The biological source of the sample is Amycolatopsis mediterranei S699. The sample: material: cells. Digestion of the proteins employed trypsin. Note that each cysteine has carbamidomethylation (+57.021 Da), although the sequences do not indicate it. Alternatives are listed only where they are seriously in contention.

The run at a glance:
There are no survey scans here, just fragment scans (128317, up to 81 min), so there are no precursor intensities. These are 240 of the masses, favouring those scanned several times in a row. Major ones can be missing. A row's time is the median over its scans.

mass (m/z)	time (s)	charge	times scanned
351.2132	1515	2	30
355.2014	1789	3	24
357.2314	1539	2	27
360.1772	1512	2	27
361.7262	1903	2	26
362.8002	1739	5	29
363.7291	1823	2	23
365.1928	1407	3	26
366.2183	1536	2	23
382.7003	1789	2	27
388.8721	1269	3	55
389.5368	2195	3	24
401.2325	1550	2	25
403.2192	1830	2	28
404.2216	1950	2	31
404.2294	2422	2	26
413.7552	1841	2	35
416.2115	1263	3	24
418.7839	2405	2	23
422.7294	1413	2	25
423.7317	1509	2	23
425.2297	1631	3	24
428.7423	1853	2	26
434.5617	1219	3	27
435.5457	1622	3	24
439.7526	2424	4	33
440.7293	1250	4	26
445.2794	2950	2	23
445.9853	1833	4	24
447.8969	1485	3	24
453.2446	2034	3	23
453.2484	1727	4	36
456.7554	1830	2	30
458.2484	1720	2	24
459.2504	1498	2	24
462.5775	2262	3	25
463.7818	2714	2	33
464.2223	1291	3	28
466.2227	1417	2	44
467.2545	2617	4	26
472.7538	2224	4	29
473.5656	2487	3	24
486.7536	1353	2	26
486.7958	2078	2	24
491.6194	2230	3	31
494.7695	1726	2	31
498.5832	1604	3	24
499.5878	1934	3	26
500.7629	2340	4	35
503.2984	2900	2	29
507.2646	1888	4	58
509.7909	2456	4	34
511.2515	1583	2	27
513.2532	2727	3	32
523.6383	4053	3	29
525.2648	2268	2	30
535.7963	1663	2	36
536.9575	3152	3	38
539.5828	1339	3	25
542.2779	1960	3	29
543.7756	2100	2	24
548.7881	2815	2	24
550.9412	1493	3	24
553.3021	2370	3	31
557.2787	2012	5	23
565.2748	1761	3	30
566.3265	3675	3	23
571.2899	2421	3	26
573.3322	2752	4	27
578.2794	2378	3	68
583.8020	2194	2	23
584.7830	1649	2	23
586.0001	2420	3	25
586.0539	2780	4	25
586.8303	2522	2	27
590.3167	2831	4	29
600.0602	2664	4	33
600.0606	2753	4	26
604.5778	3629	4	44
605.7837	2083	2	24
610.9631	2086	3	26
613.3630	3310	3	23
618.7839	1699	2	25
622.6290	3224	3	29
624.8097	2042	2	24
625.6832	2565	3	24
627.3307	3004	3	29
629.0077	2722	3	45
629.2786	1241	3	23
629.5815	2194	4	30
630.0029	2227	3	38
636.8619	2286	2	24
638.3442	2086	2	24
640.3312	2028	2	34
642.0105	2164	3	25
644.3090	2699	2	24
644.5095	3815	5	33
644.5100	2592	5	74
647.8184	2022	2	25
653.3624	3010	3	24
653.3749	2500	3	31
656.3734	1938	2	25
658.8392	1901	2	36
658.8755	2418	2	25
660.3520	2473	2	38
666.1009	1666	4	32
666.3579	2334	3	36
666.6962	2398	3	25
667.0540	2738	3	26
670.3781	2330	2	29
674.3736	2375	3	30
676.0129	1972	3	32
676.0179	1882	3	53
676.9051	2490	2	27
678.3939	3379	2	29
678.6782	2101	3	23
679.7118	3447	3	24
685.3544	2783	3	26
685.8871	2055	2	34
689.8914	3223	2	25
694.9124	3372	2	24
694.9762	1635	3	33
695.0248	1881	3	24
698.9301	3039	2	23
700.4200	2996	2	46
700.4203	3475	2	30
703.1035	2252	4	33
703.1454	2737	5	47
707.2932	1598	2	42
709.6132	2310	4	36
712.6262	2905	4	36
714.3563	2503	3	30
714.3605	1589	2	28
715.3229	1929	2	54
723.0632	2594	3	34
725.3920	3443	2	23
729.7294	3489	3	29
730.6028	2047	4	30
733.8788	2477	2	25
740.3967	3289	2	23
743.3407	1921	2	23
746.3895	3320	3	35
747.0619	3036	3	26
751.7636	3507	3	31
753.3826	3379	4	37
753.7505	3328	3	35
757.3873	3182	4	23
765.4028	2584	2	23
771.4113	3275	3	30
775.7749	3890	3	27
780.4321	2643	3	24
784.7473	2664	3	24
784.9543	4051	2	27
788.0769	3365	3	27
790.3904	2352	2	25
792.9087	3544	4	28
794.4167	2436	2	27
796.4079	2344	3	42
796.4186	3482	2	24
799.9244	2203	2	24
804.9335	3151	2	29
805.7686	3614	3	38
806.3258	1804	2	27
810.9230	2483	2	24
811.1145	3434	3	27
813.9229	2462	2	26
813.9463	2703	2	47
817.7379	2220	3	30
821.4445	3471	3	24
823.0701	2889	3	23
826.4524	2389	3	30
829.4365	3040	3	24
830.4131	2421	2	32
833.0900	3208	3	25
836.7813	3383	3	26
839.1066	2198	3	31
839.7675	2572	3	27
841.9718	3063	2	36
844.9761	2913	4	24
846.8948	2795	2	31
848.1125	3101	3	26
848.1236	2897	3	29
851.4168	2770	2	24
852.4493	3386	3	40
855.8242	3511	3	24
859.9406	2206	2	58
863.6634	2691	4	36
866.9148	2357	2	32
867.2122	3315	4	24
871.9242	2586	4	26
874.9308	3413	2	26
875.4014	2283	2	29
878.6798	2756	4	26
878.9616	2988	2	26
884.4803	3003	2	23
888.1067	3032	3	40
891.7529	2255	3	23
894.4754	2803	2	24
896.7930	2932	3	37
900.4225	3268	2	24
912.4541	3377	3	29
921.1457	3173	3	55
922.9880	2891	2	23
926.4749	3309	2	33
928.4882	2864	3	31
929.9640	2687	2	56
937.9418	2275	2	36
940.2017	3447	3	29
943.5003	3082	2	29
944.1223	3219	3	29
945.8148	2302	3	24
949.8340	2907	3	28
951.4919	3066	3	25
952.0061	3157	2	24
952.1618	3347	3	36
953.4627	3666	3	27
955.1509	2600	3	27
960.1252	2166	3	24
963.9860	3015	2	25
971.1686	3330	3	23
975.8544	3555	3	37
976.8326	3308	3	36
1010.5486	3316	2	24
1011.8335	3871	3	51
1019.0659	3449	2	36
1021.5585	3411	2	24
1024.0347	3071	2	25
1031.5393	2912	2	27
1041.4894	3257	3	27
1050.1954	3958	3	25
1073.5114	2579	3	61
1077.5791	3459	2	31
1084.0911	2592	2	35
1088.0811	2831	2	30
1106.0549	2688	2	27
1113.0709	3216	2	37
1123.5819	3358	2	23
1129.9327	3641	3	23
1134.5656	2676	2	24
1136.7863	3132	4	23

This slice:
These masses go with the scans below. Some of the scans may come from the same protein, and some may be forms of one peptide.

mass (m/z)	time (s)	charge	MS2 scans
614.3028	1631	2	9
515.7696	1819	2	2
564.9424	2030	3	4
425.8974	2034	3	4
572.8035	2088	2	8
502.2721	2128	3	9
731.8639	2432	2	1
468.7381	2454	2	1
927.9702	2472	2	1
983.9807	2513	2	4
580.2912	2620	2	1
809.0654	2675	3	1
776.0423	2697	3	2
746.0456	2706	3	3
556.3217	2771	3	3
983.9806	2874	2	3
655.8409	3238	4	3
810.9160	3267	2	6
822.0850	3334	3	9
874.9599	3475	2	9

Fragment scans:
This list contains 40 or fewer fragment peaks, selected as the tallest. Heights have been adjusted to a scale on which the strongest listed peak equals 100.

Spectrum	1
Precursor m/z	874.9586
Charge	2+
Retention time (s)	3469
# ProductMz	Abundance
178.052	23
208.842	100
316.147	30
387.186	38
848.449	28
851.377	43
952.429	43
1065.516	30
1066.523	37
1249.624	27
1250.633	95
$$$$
ID: TDVAIALLTGFDDLER - 0.90
Assignments:
y7 851.377
y8 952.429
b4 387.186
y9 isotope 1066.523
b3 316.147
y9 1065.516
y11 1249.624

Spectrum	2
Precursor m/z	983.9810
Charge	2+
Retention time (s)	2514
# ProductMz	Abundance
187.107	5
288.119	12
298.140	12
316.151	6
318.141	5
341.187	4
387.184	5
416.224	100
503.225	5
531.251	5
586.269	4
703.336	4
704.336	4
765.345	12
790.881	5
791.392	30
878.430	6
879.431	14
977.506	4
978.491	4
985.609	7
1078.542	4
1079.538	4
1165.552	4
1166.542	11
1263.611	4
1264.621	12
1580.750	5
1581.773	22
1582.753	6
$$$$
ID: VSEAPGYGQTVLAYDPGSR - 0.99
Assignments:
y4 416.224
b3-H2O 298.140
int SEA 288.119
y7 765.345
b3 316.151
y8 878.430
y15 2+ 790.881
b4 387.184
y15 1580.750
y5 531.251
int PGY 318.141
b2 187.107
y12 1263.611
y10 isotope 1079.538
y10 1078.542
y9 977.506
b7 704.336

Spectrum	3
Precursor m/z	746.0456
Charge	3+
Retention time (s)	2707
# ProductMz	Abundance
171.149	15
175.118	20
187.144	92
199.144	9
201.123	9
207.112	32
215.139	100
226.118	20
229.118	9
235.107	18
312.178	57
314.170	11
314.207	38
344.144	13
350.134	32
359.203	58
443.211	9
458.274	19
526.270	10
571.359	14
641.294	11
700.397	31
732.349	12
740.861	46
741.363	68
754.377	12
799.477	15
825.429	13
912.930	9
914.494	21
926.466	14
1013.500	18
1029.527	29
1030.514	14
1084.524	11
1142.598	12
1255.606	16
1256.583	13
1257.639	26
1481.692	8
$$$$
ID: TLVVDLDPQGNASTALDVDHR - 0.99
Assignments:
b2 215.139
a2 187.144
y14 2+ isotope 741.363
y2 312.178
y14 2+ 740.861
b3 314.207
int PQ 226.118
y1 175.118
y9 1013.500
y12 1255.606
int VV-CO 171.149
y8 926.466
y7 825.429
int DLD 344.144
y6 754.377
y14-NH3 2+ 732.349
int VVD 314.170
y10 1084.524
y5 641.294
y4 526.270
int VDLD 443.211
int DL-CO 201.123
int DL 229.118
int VV 199.144

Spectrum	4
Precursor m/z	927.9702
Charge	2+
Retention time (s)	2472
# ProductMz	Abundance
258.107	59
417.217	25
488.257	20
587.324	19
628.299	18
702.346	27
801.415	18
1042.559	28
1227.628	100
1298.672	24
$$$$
ID: AADIDAAGQLQVDVAGGQR - 0.99
Assignments:
y12 1227.628
b3 258.107
y10 1042.559
y7 702.346
y4 417.217
y13 1298.672
y5 488.257
y6 587.324
y8 801.415
b7 628.299

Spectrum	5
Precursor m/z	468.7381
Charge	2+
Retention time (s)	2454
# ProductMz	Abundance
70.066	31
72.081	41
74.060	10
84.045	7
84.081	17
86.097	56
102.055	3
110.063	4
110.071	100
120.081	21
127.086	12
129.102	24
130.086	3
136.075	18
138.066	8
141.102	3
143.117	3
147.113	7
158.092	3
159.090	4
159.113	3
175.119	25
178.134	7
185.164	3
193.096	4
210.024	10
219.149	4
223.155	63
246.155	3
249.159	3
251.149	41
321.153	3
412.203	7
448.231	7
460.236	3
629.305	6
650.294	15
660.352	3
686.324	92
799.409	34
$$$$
ID: HLGGFSYR - 0.99
Assignments:
imm. H 110.071
y6 686.324
a2 223.155
imm. L/I 86.097
b2 251.149
y7 799.409
y1 175.119
imm. F 120.081
imm. Y 136.075
y5 629.305
y1-NH3 158.092
y2-NH3 321.153

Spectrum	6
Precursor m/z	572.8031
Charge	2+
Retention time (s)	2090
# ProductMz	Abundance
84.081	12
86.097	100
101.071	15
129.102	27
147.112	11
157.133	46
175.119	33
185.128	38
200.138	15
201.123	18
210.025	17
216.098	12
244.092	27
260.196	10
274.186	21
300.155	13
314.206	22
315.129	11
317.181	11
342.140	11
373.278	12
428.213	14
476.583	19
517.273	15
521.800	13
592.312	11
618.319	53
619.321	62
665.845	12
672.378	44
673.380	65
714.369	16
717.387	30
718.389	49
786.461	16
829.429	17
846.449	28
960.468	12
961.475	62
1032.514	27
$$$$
ID: LADQVTNEVR - 0.99
Assignments:
imm. L/I 86.097
y5 618.319
a2 157.133
b2 185.128
y1 175.119
y6 717.387
y2 274.186
y4 517.273
imm. Q 101.071
b4 428.213
b3 300.155
y8 960.468
int ADQ 315.129

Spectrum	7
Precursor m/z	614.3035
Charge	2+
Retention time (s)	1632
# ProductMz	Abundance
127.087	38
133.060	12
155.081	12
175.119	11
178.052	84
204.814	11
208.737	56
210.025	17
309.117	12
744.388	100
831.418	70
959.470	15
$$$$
ID: GPNQSPTELER - 0.99
Assignments:
y6 744.388
y7 831.418
a2 127.087
y8 959.470
b2 155.081
y1 175.119

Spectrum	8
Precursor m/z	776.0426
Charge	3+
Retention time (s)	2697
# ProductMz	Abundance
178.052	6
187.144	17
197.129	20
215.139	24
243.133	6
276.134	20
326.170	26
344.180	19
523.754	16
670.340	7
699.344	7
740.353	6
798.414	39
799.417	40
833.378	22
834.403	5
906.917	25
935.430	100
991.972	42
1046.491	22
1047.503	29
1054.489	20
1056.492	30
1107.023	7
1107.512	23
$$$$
ID: LTELGFDAGRPDGYFGPQTER - 0.90
Assignments:
y17 2+ 935.430
y18 2+ 991.972
y19 2+ 1056.492
y19-H2O 2+ 1047.503
b3-H2O 326.170
y16 2+ 906.917
b2 215.139
y15 2+ 833.378
y9 1054.489
b2-H2O 197.129
b3 344.180
a2 187.144
y20 2+ 1107.023
int EL 243.133
y13 2+ 740.353
y7 834.403

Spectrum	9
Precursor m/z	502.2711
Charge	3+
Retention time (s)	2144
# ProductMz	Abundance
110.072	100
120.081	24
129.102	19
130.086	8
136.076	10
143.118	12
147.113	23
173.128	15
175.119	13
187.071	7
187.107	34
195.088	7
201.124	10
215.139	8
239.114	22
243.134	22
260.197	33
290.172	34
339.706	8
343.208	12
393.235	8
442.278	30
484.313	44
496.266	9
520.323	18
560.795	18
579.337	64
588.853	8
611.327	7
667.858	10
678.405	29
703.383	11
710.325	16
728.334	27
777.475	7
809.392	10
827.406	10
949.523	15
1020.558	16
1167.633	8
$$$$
ID: HTVFAGDVVHVRPA - 0.99
Assignments:
imm. H 110.072
y5 579.337
y2 187.107
y5 2+ 290.172
y4 442.278
y6 678.405
b7 728.334
imm. F 120.081
b2 239.114
y10 1020.558
b7-H2O 710.325
int TV-CO 173.128
y9 949.523
y3 343.208
b8-H2O 809.392
int TV 201.124
b8 827.406
precursor-H2O 3+ 496.266
y6 2+ 339.706
y11 1167.633
int HVR 393.235
y7 777.475

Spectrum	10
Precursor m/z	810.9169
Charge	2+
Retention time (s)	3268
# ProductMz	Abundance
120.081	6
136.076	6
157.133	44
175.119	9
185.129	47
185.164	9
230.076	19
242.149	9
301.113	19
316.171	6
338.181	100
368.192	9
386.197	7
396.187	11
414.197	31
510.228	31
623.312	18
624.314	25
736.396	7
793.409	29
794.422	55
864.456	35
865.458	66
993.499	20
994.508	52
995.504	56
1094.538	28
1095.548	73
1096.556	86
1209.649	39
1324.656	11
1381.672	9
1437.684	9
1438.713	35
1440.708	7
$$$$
ID: LAGGDLTEAGLLGDYR - 0.99
Assignments:
y2 338.181
b2 185.129
a2 157.133
y8 864.456
b5 414.197
y4 510.228
y7 793.409
y10 1094.538
y9 993.499
int AGGD 301.113
int GGD 230.076
y5 623.312
b5-H2O 396.187
y1 175.119
b3 242.149
y6 736.396
imm. Y 136.076

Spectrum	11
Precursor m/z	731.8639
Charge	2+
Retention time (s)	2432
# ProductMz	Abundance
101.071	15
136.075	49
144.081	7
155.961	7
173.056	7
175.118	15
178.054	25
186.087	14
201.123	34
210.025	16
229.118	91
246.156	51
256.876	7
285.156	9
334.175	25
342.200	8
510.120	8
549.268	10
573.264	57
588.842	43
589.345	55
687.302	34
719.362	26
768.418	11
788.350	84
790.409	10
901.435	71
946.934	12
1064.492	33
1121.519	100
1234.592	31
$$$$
ID: VEIGYLTNPDDAR - 0.99
Assignments:
y10 1121.519
b2 229.118
y7 788.350
y8 901.435
y5 573.264
y2 246.156
imm. Y 136.075
a2 201.123
y6 687.302
y9 1064.492
y11 1234.592
int IGY 334.175
y1 175.118
b3 342.200

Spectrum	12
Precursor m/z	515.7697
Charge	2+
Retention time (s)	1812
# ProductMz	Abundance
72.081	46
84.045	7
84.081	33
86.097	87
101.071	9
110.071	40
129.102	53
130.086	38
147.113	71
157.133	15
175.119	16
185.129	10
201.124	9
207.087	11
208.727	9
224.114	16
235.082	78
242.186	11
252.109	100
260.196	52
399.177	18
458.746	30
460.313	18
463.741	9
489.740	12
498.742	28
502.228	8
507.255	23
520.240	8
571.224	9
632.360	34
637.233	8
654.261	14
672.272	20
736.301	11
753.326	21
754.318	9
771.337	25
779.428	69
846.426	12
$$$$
ID: NHFGDTVLK - 0.99
Assignments:
b2 252.109
imm. L/I 86.097
b2-NH3 235.082
y1 147.113
y7 779.428
y1-H2O 129.102
y2 260.196
imm. V 72.081
imm. H 110.071
y1-NH3 130.086
y6 632.360
imm. K-NH3 84.081
y8 2+ 458.746
b7 771.337
precursor-NH3 2+ 507.255
b7-H2O 753.326
b6 672.272
y4 460.313
b3 399.177
a2 224.114
b6-H2O 654.261
y2-H2O 242.186
int TV 201.124
b7-NH3 754.318
b5 571.224

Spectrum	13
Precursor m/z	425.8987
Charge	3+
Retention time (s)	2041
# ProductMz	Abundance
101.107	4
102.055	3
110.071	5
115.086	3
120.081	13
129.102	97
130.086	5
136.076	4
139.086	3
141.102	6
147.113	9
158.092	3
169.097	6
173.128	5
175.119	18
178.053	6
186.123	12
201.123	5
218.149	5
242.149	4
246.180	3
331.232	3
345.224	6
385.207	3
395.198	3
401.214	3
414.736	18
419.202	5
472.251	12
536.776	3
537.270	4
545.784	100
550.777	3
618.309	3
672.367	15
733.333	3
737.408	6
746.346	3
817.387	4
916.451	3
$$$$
ID: GKFDRPTEAVR - 0.99
Assignments:
y9 2+ 545.784
y7 2+ 414.736
y1 175.119
y6 672.367
imm. F 120.081
y8 2+ 472.251
b2 186.123
y3 345.224
b2-NH3 169.097
int FDR 419.202
y9-NH3 2+ 537.270
imm. K 101.107
y1-NH3 158.092
imm. E 102.055
y9-H2O 2+ 536.776

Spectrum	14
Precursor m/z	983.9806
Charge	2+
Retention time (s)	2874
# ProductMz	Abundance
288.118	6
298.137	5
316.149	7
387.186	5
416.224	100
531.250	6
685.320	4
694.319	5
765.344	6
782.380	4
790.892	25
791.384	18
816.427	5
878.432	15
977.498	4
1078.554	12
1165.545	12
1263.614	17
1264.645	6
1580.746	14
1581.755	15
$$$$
Same precursor as scan 2, but 6 min later. The peaks in common include that scan's y5, y7, y8, y9, y10, y12, y15 and y15 2+.
ID: VSEAPGYGQTVLAYDPGSR - 0.99
Assignments:
y4 416.224
y15 2+ 790.892
y12 1263.614
y8 878.432
y15 isotope 1581.755
y15 1580.746
y10 1078.554
b3 316.149
y7 765.344
y5 531.250
int SEA 288.118
b4 387.186
b3-H2O 298.137
y6 694.319
y15-NH3 2+ 782.380
y9 977.498

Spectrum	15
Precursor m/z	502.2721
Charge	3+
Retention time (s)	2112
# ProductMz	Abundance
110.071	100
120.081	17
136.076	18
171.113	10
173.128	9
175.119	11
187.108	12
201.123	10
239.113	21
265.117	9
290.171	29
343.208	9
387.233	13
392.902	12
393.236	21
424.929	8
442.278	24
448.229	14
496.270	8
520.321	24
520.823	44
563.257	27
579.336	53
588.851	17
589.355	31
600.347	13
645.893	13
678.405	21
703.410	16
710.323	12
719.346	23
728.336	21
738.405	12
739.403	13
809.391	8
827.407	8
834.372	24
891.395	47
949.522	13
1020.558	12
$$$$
Same precursor as scan 9. Shared peaks include scan 9's y2, y3, y4, y5, y5 2+, y6, y9 and y10.
ID: HTVFAGDVVHVRPA - 0.99
Assignments:
imm. H 110.071
y5 579.336
y5 2+ 290.171
y4 442.278
y6 678.405
b7 728.336
b2 239.113
int HVR 393.236
imm. F 120.081
y9 949.522
y2 187.108
b7-H2O 710.323
y10 1020.558
int TV 201.123
y3 343.208
int TV-CO 173.128
precursor-H2O 3+ 496.270
b8-H2O 809.391
b8 827.407
Likely also present: LGDGVDWSR/2 at m/z 502.74, with b2 171.113, y1 175.119, y3 448.229, y4 563.257, y6 719.346, y7 834.372, y8 891.395

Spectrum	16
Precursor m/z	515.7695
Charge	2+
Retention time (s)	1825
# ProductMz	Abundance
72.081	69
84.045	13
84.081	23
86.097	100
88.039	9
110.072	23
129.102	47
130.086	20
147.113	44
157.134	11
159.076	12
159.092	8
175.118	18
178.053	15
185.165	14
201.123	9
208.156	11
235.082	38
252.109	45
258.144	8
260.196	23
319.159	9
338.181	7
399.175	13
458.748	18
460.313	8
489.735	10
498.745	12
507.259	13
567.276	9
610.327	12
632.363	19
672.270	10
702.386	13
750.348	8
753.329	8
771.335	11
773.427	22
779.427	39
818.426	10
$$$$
Same precursor as scan 12 and at about the same time. Shared peaks include scan 12's b6, b7, y1, y2, y4, y6, y7 and y8 2+.
ID: NHFGDTVLK - 0.99
Assignments:
imm. L/I 86.097
imm. V 72.081
y1-H2O 129.102
b2 252.109
y1 147.113
y7 779.427
b2-NH3 235.082
imm. K-NH3 84.081
imm. H 110.072
y2 260.196
y1-NH3 130.086
y6 632.363
y8 2+ 458.748
precursor-NH3 2+ 507.259
b3 399.175
b7 771.335
b6 672.270
int TV 201.123
imm. D 88.039
b7-H2O 753.329
y4 460.313

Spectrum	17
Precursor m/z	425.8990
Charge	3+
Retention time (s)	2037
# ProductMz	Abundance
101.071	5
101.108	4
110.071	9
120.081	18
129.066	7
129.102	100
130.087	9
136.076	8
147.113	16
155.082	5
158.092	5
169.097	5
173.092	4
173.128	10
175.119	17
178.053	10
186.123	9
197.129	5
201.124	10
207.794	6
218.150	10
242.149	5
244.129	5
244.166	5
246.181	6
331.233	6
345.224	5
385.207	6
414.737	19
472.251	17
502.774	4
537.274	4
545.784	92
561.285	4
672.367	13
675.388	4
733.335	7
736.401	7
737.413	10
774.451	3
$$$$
The same precursor as scan 13 and at about the same time. The peaks in common include that scan's b2, y1, y3, y6, y7 2+, y8 2+ and y9 2+.
ID: GKFDRPTEAVR - 0.99
Assignments:
y9 2+ 545.784
y7 2+ 414.737
imm. F 120.081
y1 175.119
y8 2+ 472.251
y6 672.367
b2 186.123
b2-NH3 169.097
y3 345.224
y1-NH3 158.092
y9-NH3 2+ 537.274
imm. K 101.108

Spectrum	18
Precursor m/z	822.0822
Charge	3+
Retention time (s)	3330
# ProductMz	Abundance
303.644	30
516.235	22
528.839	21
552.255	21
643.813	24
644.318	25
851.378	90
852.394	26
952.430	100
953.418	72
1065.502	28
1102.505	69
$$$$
Against scan 1, this peptide measures about 715.32 Da heavier. The peaks in common include scan 1's y7, y8 and y9. Moved by the same mass: that scan's b4 to 1102.505 (b11 here).
ID: GATNTDRTDVAIALLTGFDDLER - 0.90
Assignments:
y8 952.430
y7 851.378
b11 1102.505
y9 1065.502
b13 2+ isotope 644.318
b13 2+ 643.813
b10 2+ 516.235

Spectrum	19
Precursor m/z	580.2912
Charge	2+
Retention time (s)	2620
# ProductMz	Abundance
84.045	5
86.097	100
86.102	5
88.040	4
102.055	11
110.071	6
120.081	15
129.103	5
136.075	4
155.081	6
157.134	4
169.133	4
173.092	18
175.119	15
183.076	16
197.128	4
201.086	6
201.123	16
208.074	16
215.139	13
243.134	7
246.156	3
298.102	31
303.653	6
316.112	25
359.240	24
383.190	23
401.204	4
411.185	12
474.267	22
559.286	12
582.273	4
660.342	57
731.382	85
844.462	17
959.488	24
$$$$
ID: EADIAWDLAR - 0.99
Assignments:
imm. L/I 86.097
y6 731.382
y5 660.342
b3-H2O 298.102
b3 316.112
y8 959.488
y3 359.240
y4 474.267
a2 173.092
y7 844.462
b2-H2O 183.076
y1 175.119
b4-H2O 411.185
a1 102.055
b2 201.086
imm. E-H2O 84.045
imm. D 88.040
y2 246.156

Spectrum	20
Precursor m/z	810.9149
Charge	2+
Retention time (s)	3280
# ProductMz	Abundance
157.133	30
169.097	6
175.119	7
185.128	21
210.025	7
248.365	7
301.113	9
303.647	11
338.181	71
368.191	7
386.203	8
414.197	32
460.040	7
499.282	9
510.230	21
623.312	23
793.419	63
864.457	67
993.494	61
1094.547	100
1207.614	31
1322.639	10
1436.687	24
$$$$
The same precursor as scan 10 and at about the same time. Recurring here: scan 10's y1, y2, y4, y5, y7, y8, y9 and y10.
ID: LAGGDLTEAGLLGDYR - 0.99
Assignments:
y10 1094.547
y2 338.181
y8 864.457
y7 793.419
y9 993.494
b5 414.197
y11 1207.614
a2 157.133
y14 1436.687
y5 623.312
y4 510.230
b2 185.128
y12 1322.639
int AGGD 301.113
a5 386.203
y1 175.119

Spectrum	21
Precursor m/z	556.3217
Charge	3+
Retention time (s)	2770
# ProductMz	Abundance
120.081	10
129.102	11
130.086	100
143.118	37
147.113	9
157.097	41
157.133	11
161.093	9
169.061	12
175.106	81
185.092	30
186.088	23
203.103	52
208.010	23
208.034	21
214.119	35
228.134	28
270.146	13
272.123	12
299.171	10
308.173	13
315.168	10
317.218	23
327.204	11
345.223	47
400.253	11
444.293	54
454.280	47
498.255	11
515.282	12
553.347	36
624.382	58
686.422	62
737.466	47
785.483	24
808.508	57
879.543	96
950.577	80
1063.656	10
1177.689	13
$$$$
ID: TTSTVNLAAALAVHGLK - 0.99
Assignments:
y1-NH3 130.086
y9 879.543
a2 175.106
y10 950.577
y6 624.382
y8 808.508
b2 203.103
y7 737.466
y4 454.280
y5 553.347
int VN 214.119
b2-H2O 185.092
int NL 228.134
y3 317.218
int AVH 308.173
y12 1177.689
b3-H2O 272.123
y1-H2O 129.102
int VNL 327.204
y11 1063.656
int TVN 315.168
y1 147.113
Likely also present: GQINVNEEVEIVGIR/3 at m/z 556.97, with b2 186.088, b3 299.171, y3 345.223, y4 444.293, y6 686.422, y7 785.483

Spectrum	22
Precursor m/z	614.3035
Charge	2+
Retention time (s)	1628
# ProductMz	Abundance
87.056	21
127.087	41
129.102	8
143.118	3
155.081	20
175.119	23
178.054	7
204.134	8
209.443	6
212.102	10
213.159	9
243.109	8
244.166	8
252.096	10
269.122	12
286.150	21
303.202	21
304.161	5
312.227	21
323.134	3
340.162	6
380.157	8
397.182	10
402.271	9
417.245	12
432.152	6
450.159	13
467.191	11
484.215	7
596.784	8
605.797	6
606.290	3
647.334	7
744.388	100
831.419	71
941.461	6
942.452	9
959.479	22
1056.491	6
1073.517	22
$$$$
Same precursor as scan 7 and at about the same time. Shared peaks include that scan's b2, y1, y6, y7 and y8.
ID: GPNQSPTELER - 0.99
Assignments:
y6 744.388
y7 831.419
a2 127.087
y1 175.119
y9 1073.517
y8 959.479
y2-H2O 286.150
imm. N 87.056
b2 155.081
b3 269.122
y3 417.245
b5-NH3 467.191
b3-NH3 252.096
int PN 212.102
b4 397.182
y8-NH3 942.452
b4-NH3 380.157
int NQ 243.109
y5 647.334
b5 484.215
int PNQ 340.162
y8-H2O 941.461
y9-NH3 1056.491
y2 304.161

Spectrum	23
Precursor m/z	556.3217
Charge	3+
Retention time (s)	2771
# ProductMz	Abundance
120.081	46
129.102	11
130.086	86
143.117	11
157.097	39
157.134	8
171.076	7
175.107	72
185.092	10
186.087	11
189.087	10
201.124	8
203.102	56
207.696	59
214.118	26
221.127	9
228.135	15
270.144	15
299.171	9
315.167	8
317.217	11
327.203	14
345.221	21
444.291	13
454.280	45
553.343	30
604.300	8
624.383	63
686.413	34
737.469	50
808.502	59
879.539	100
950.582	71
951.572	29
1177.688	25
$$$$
Same precursor as scan 21 and at about the same time. Recurring here: that scan's y4, y5, y6, y7, y8, y9, y10 and y12.
ID: TTSTVNLAAALAVHGLK - 0.99
Assignments:
y9 879.539
y1-NH3 130.086
a2 175.107
y10 950.582
y6 624.383
y8 808.502
b2 203.102
y7 737.469
y4 454.280
y5 553.343
int VN 214.118
y12 1177.688
int NL 228.135
int VNL 327.203
y3 317.217
y1-H2O 129.102
int TS 189.087
b2-H2O 185.092
int TVN 315.167
int TV 201.124
b6 604.300
int TS-H2O 171.076
Likely also present: GQINVNEEVEIVGIR/3 at m/z 556.97, with b2 186.087, b3 299.171, y3 345.221, y4 444.291, y6 686.413

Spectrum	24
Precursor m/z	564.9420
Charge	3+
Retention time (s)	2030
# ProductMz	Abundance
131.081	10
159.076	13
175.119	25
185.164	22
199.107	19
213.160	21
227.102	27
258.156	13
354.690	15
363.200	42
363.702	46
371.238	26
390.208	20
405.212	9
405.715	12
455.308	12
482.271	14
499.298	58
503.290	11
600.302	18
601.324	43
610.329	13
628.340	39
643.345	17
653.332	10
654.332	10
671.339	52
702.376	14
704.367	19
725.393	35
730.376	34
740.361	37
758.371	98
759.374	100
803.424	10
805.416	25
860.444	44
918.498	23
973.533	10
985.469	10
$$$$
ID: not identified

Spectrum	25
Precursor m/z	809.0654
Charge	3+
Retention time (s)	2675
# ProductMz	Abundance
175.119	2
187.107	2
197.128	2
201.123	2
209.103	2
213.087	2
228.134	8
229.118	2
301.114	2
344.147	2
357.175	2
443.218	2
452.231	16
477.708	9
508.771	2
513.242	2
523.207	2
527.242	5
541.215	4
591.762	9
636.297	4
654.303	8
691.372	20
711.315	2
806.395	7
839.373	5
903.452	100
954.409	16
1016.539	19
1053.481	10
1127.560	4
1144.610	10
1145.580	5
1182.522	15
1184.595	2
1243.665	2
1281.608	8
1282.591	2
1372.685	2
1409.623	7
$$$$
ID: AHCATLGQDVEVQLPDGTSLTGR - 0.99
Assignments:
y9 903.452
y7 691.372
y10 1016.539
b9 954.409
y9 2+ 452.231
b11 1182.522
b10 1053.481
y11 1144.610
b9 2+ 477.708
b11 2+ 591.762
int VQ 228.134
b12 1281.608
b6 654.303
y8 806.395
b8 839.373
b10 2+ 527.242
y11-NH3 1127.560
b5 541.215
b6-H2O 636.297
int VE 229.118
y13 1372.685
b2 209.103
int GQD 301.114
y9-H2O 2+ 443.218
int SL 201.123
y12 1243.665
y1 175.119
y10 2+ 508.771
b7 711.315
int PD 213.087
int EVQ 357.175
b5-H2O 523.207
int DVE 344.147

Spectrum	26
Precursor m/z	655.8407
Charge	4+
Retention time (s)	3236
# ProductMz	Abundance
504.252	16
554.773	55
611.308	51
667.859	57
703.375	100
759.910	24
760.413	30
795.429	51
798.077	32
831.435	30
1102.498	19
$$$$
ID: GATNTDRTDVAIALLTGFDDLERR - 0.90
Assignments:
y12 2+ 703.375
y11 2+ 667.859
y9 2+ 554.773
y10 2+ 611.308
y14 2+ 795.429
y22 3+ 831.435
y13 2+ isotope 760.413
y13 2+ 759.910
b11 1102.498
y8 2+ 504.252

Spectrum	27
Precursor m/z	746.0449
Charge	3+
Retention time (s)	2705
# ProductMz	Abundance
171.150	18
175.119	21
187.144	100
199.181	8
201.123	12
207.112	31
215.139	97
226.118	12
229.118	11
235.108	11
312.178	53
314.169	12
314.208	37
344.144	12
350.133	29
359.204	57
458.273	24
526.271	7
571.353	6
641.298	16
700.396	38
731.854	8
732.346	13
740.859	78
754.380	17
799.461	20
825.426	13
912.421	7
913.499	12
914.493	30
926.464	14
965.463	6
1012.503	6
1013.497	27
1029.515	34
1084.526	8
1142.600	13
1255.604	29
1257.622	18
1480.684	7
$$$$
The same precursor as scan 3 and at about the same time. Shared peaks include scan 3's y5, y6, y7, y8, y9, y10, y12 and y14 2+.
ID: TLVVDLDPQGNASTALDVDHR - 0.99
Assignments:
a2 187.144
b2 215.139
y14 2+ 740.859
y2 312.178
b3 314.208
y12 1255.604
y9 1013.497
y1 175.119
y6 754.380
y5 641.298
y8 926.464
y7 825.426
y14-NH3 2+ 732.346
int DLD 344.144
int PQ 226.118
int VVD 314.169
int DL-CO 201.123
int DL 229.118
y14-H2O 2+ 731.854
y10 1084.526
y17 2+ 912.421
y4 526.271

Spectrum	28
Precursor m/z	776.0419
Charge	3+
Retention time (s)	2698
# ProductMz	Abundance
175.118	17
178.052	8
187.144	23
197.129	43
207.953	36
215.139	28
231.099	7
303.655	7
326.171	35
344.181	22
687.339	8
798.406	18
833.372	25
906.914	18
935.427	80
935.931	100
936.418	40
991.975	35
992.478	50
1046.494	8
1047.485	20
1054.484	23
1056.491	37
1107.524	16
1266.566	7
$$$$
The same precursor as scan 8 and at about the same time. The peaks in common include that scan's b2, b3, y9, y15 2+, y16 2+, y17 2+, y18 2+ and y19 2+.
ID: LTELGFDAGRPDGYFGPQTER - 0.90
Assignments:
y17 2+ isotope 935.931
y17 2+ 935.427
y18 2+ isotope 992.478
b2-H2O 197.129
y19 2+ 1056.491
b3-H2O 326.171
y18 2+ 991.975
b2 215.139
y15 2+ 833.372
y9 1054.484
a2 187.144
b3 344.181
y19-H2O 2+ 1047.485
y16 2+ 906.914
y1 175.118
y6 687.339
int TE 231.099
y11 1266.566

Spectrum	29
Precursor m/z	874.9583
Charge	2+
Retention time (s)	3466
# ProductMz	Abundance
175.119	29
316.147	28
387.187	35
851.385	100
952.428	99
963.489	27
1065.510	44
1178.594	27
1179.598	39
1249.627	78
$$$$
The same precursor as scan 1 and at about the same time. Shared peaks include scan 1's b3, b4, y7, y8, y9 and y11.
ID: TDVAIALLTGFDDLER - 0.99
Assignments:
y7 851.385
y8 952.428
y11 1249.627
y9 1065.510
y10 isotope 1179.598
b4 387.187
y1 175.119
b3 316.147
y10 1178.594

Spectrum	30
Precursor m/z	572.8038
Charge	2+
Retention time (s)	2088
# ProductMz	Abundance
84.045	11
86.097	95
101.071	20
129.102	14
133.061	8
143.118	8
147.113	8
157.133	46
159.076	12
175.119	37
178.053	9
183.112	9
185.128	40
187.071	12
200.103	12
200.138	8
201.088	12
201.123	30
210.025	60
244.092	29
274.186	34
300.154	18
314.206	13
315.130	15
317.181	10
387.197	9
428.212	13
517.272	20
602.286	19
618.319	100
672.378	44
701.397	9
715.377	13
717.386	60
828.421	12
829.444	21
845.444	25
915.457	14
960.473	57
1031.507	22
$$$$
Same precursor as scan 6 and at about the same time. Shared peaks include scan 6's b3, b4, y1, y2, y4, y5, y6 and y8.
ID: LADQVTNEVR - 0.99
Assignments:
y5 618.319
imm. L/I 86.097
y6 717.386
y8 960.473
a2 157.133
b2 185.128
y1 175.119
y2 274.186
int VT 201.123
int DQ 244.092
y7 845.444
y9 1031.507
imm. Q 101.071
y4 517.272
b3 300.154
int ADQ 315.130
b4 428.212
int AD 187.071
int AD-CO 159.076
y7-NH3 828.421
imm. E-H2O 84.045
int VT-H2O 183.112

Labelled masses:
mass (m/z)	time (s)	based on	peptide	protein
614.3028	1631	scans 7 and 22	GPNQSPTELER	N-acetylmuramoyl-L-alanine amidase (A0A9R0UH06)
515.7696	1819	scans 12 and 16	NHFGDTVLK	Chromosome partitioning protein ParA (A0A9R0PEZ6)
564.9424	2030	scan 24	not assigned	-
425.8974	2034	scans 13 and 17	GKFDRPTEAVR	Uncharacterized protein (A0A9R0P491)
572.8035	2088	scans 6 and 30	LADQVTNEVR	Chromosome partitioning protein ParA (A0A9R0PEZ6)
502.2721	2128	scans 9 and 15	HTVFAGDVVHVRPA	biotin--[biotin carboxyl-carrier protein] ligase (A0A9R0NRS6)
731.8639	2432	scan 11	VEIGYLTNPDDAR	N-acetylmuramoyl-L-alanine amidase (A0A9R0UH06)
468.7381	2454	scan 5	HLGGFSYR	Uncharacterized protein (A0A9R0P491)
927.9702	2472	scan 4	AADIDAAGQLQVDVAGGQR	biotin--[biotin carboxyl-carrier protein] ligase (A0A9R0NRS6)
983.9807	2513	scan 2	VSEAPGYGQTVLAYDPGSR	Chromosome partitioning protein ParA (A0A9R0PEZ6)
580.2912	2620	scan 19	EADIAWDLAR	N-acetylmuramoyl-L-alanine amidase (A0A9R0UH06)
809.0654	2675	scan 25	AHCATLGQDVEVQLPDGTSLTGR	biotin--[biotin carboxyl-carrier protein] ligase (A0A9R0NRS6)
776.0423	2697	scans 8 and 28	LTELGFDAGRPDGYFGPQTER	N-acetylmuramoyl-L-alanine amidase (A0A9R0UH06)
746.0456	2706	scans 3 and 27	TLVVDLDPQGNASTALDVDHR	Chromosome partitioning protein ParA (A0A9R0PEZ6)
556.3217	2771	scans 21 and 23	TTSTVNLAAALAVHGLK	Chromosome partitioning protein ParA (A0A9R0PEZ6)
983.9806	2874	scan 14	VSEAPGYGQTVLAYDPGSR	Chromosome partitioning protein ParA (A0A9R0PEZ6)
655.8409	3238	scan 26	GATNTDRTDVAIALLTGFDDLERR	biotin--[biotin carboxyl-carrier protein] ligase (A0A9R0NRS6)
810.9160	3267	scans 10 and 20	LAGGDLTEAGLLGDYR	biotin--[biotin carboxyl-carrier protein] ligase (A0A9R0NRS6)
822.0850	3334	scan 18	GATNTDRTDVAIALLTGFDDLER	biotin--[biotin carboxyl-carrier protein] ligase (A0A9R0NRS6)
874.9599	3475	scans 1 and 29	TDVAIALLTGFDDLER	biotin--[biotin carboxyl-carrier protein] ligase (A0A9R0NRS6)

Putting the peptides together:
- Scans 1, 4, 9, 10, 15, 18, 20, 25, 26 and 29: 7 peptides of biotin--[biotin carboxyl-carrier protein] ligase (RAM_04955, A0A9R0NRS6). These scans cover residues 166-189 and 192-263 of its 263 residues.
- Scans 2, 3, 6, 12, 14, 16, 21, 23, 27 and 30: 5 peptides of Chromosome partitioning protein ParA (RAM_47995, A0A9R0PEZ6). These scans cover residues 59-96, 238-256 and 265-283 of its 308 residues.
- Scans 5, 13 and 17: 2 peptides of Uncharacterized protein (RAM_37930, A0A9R0P491). These scans cover residues 10-20 and 45-52 of its 104 residues.
- Scans 7, 8, 11, 19, 22 and 28: 4 peptides of N-acetylmuramoyl-L-alanine amidase (RAM_47970, A0A9R0UH06). These scans cover residues 101-121, 200-209, 227-237 and 321-333 of its 382 residues.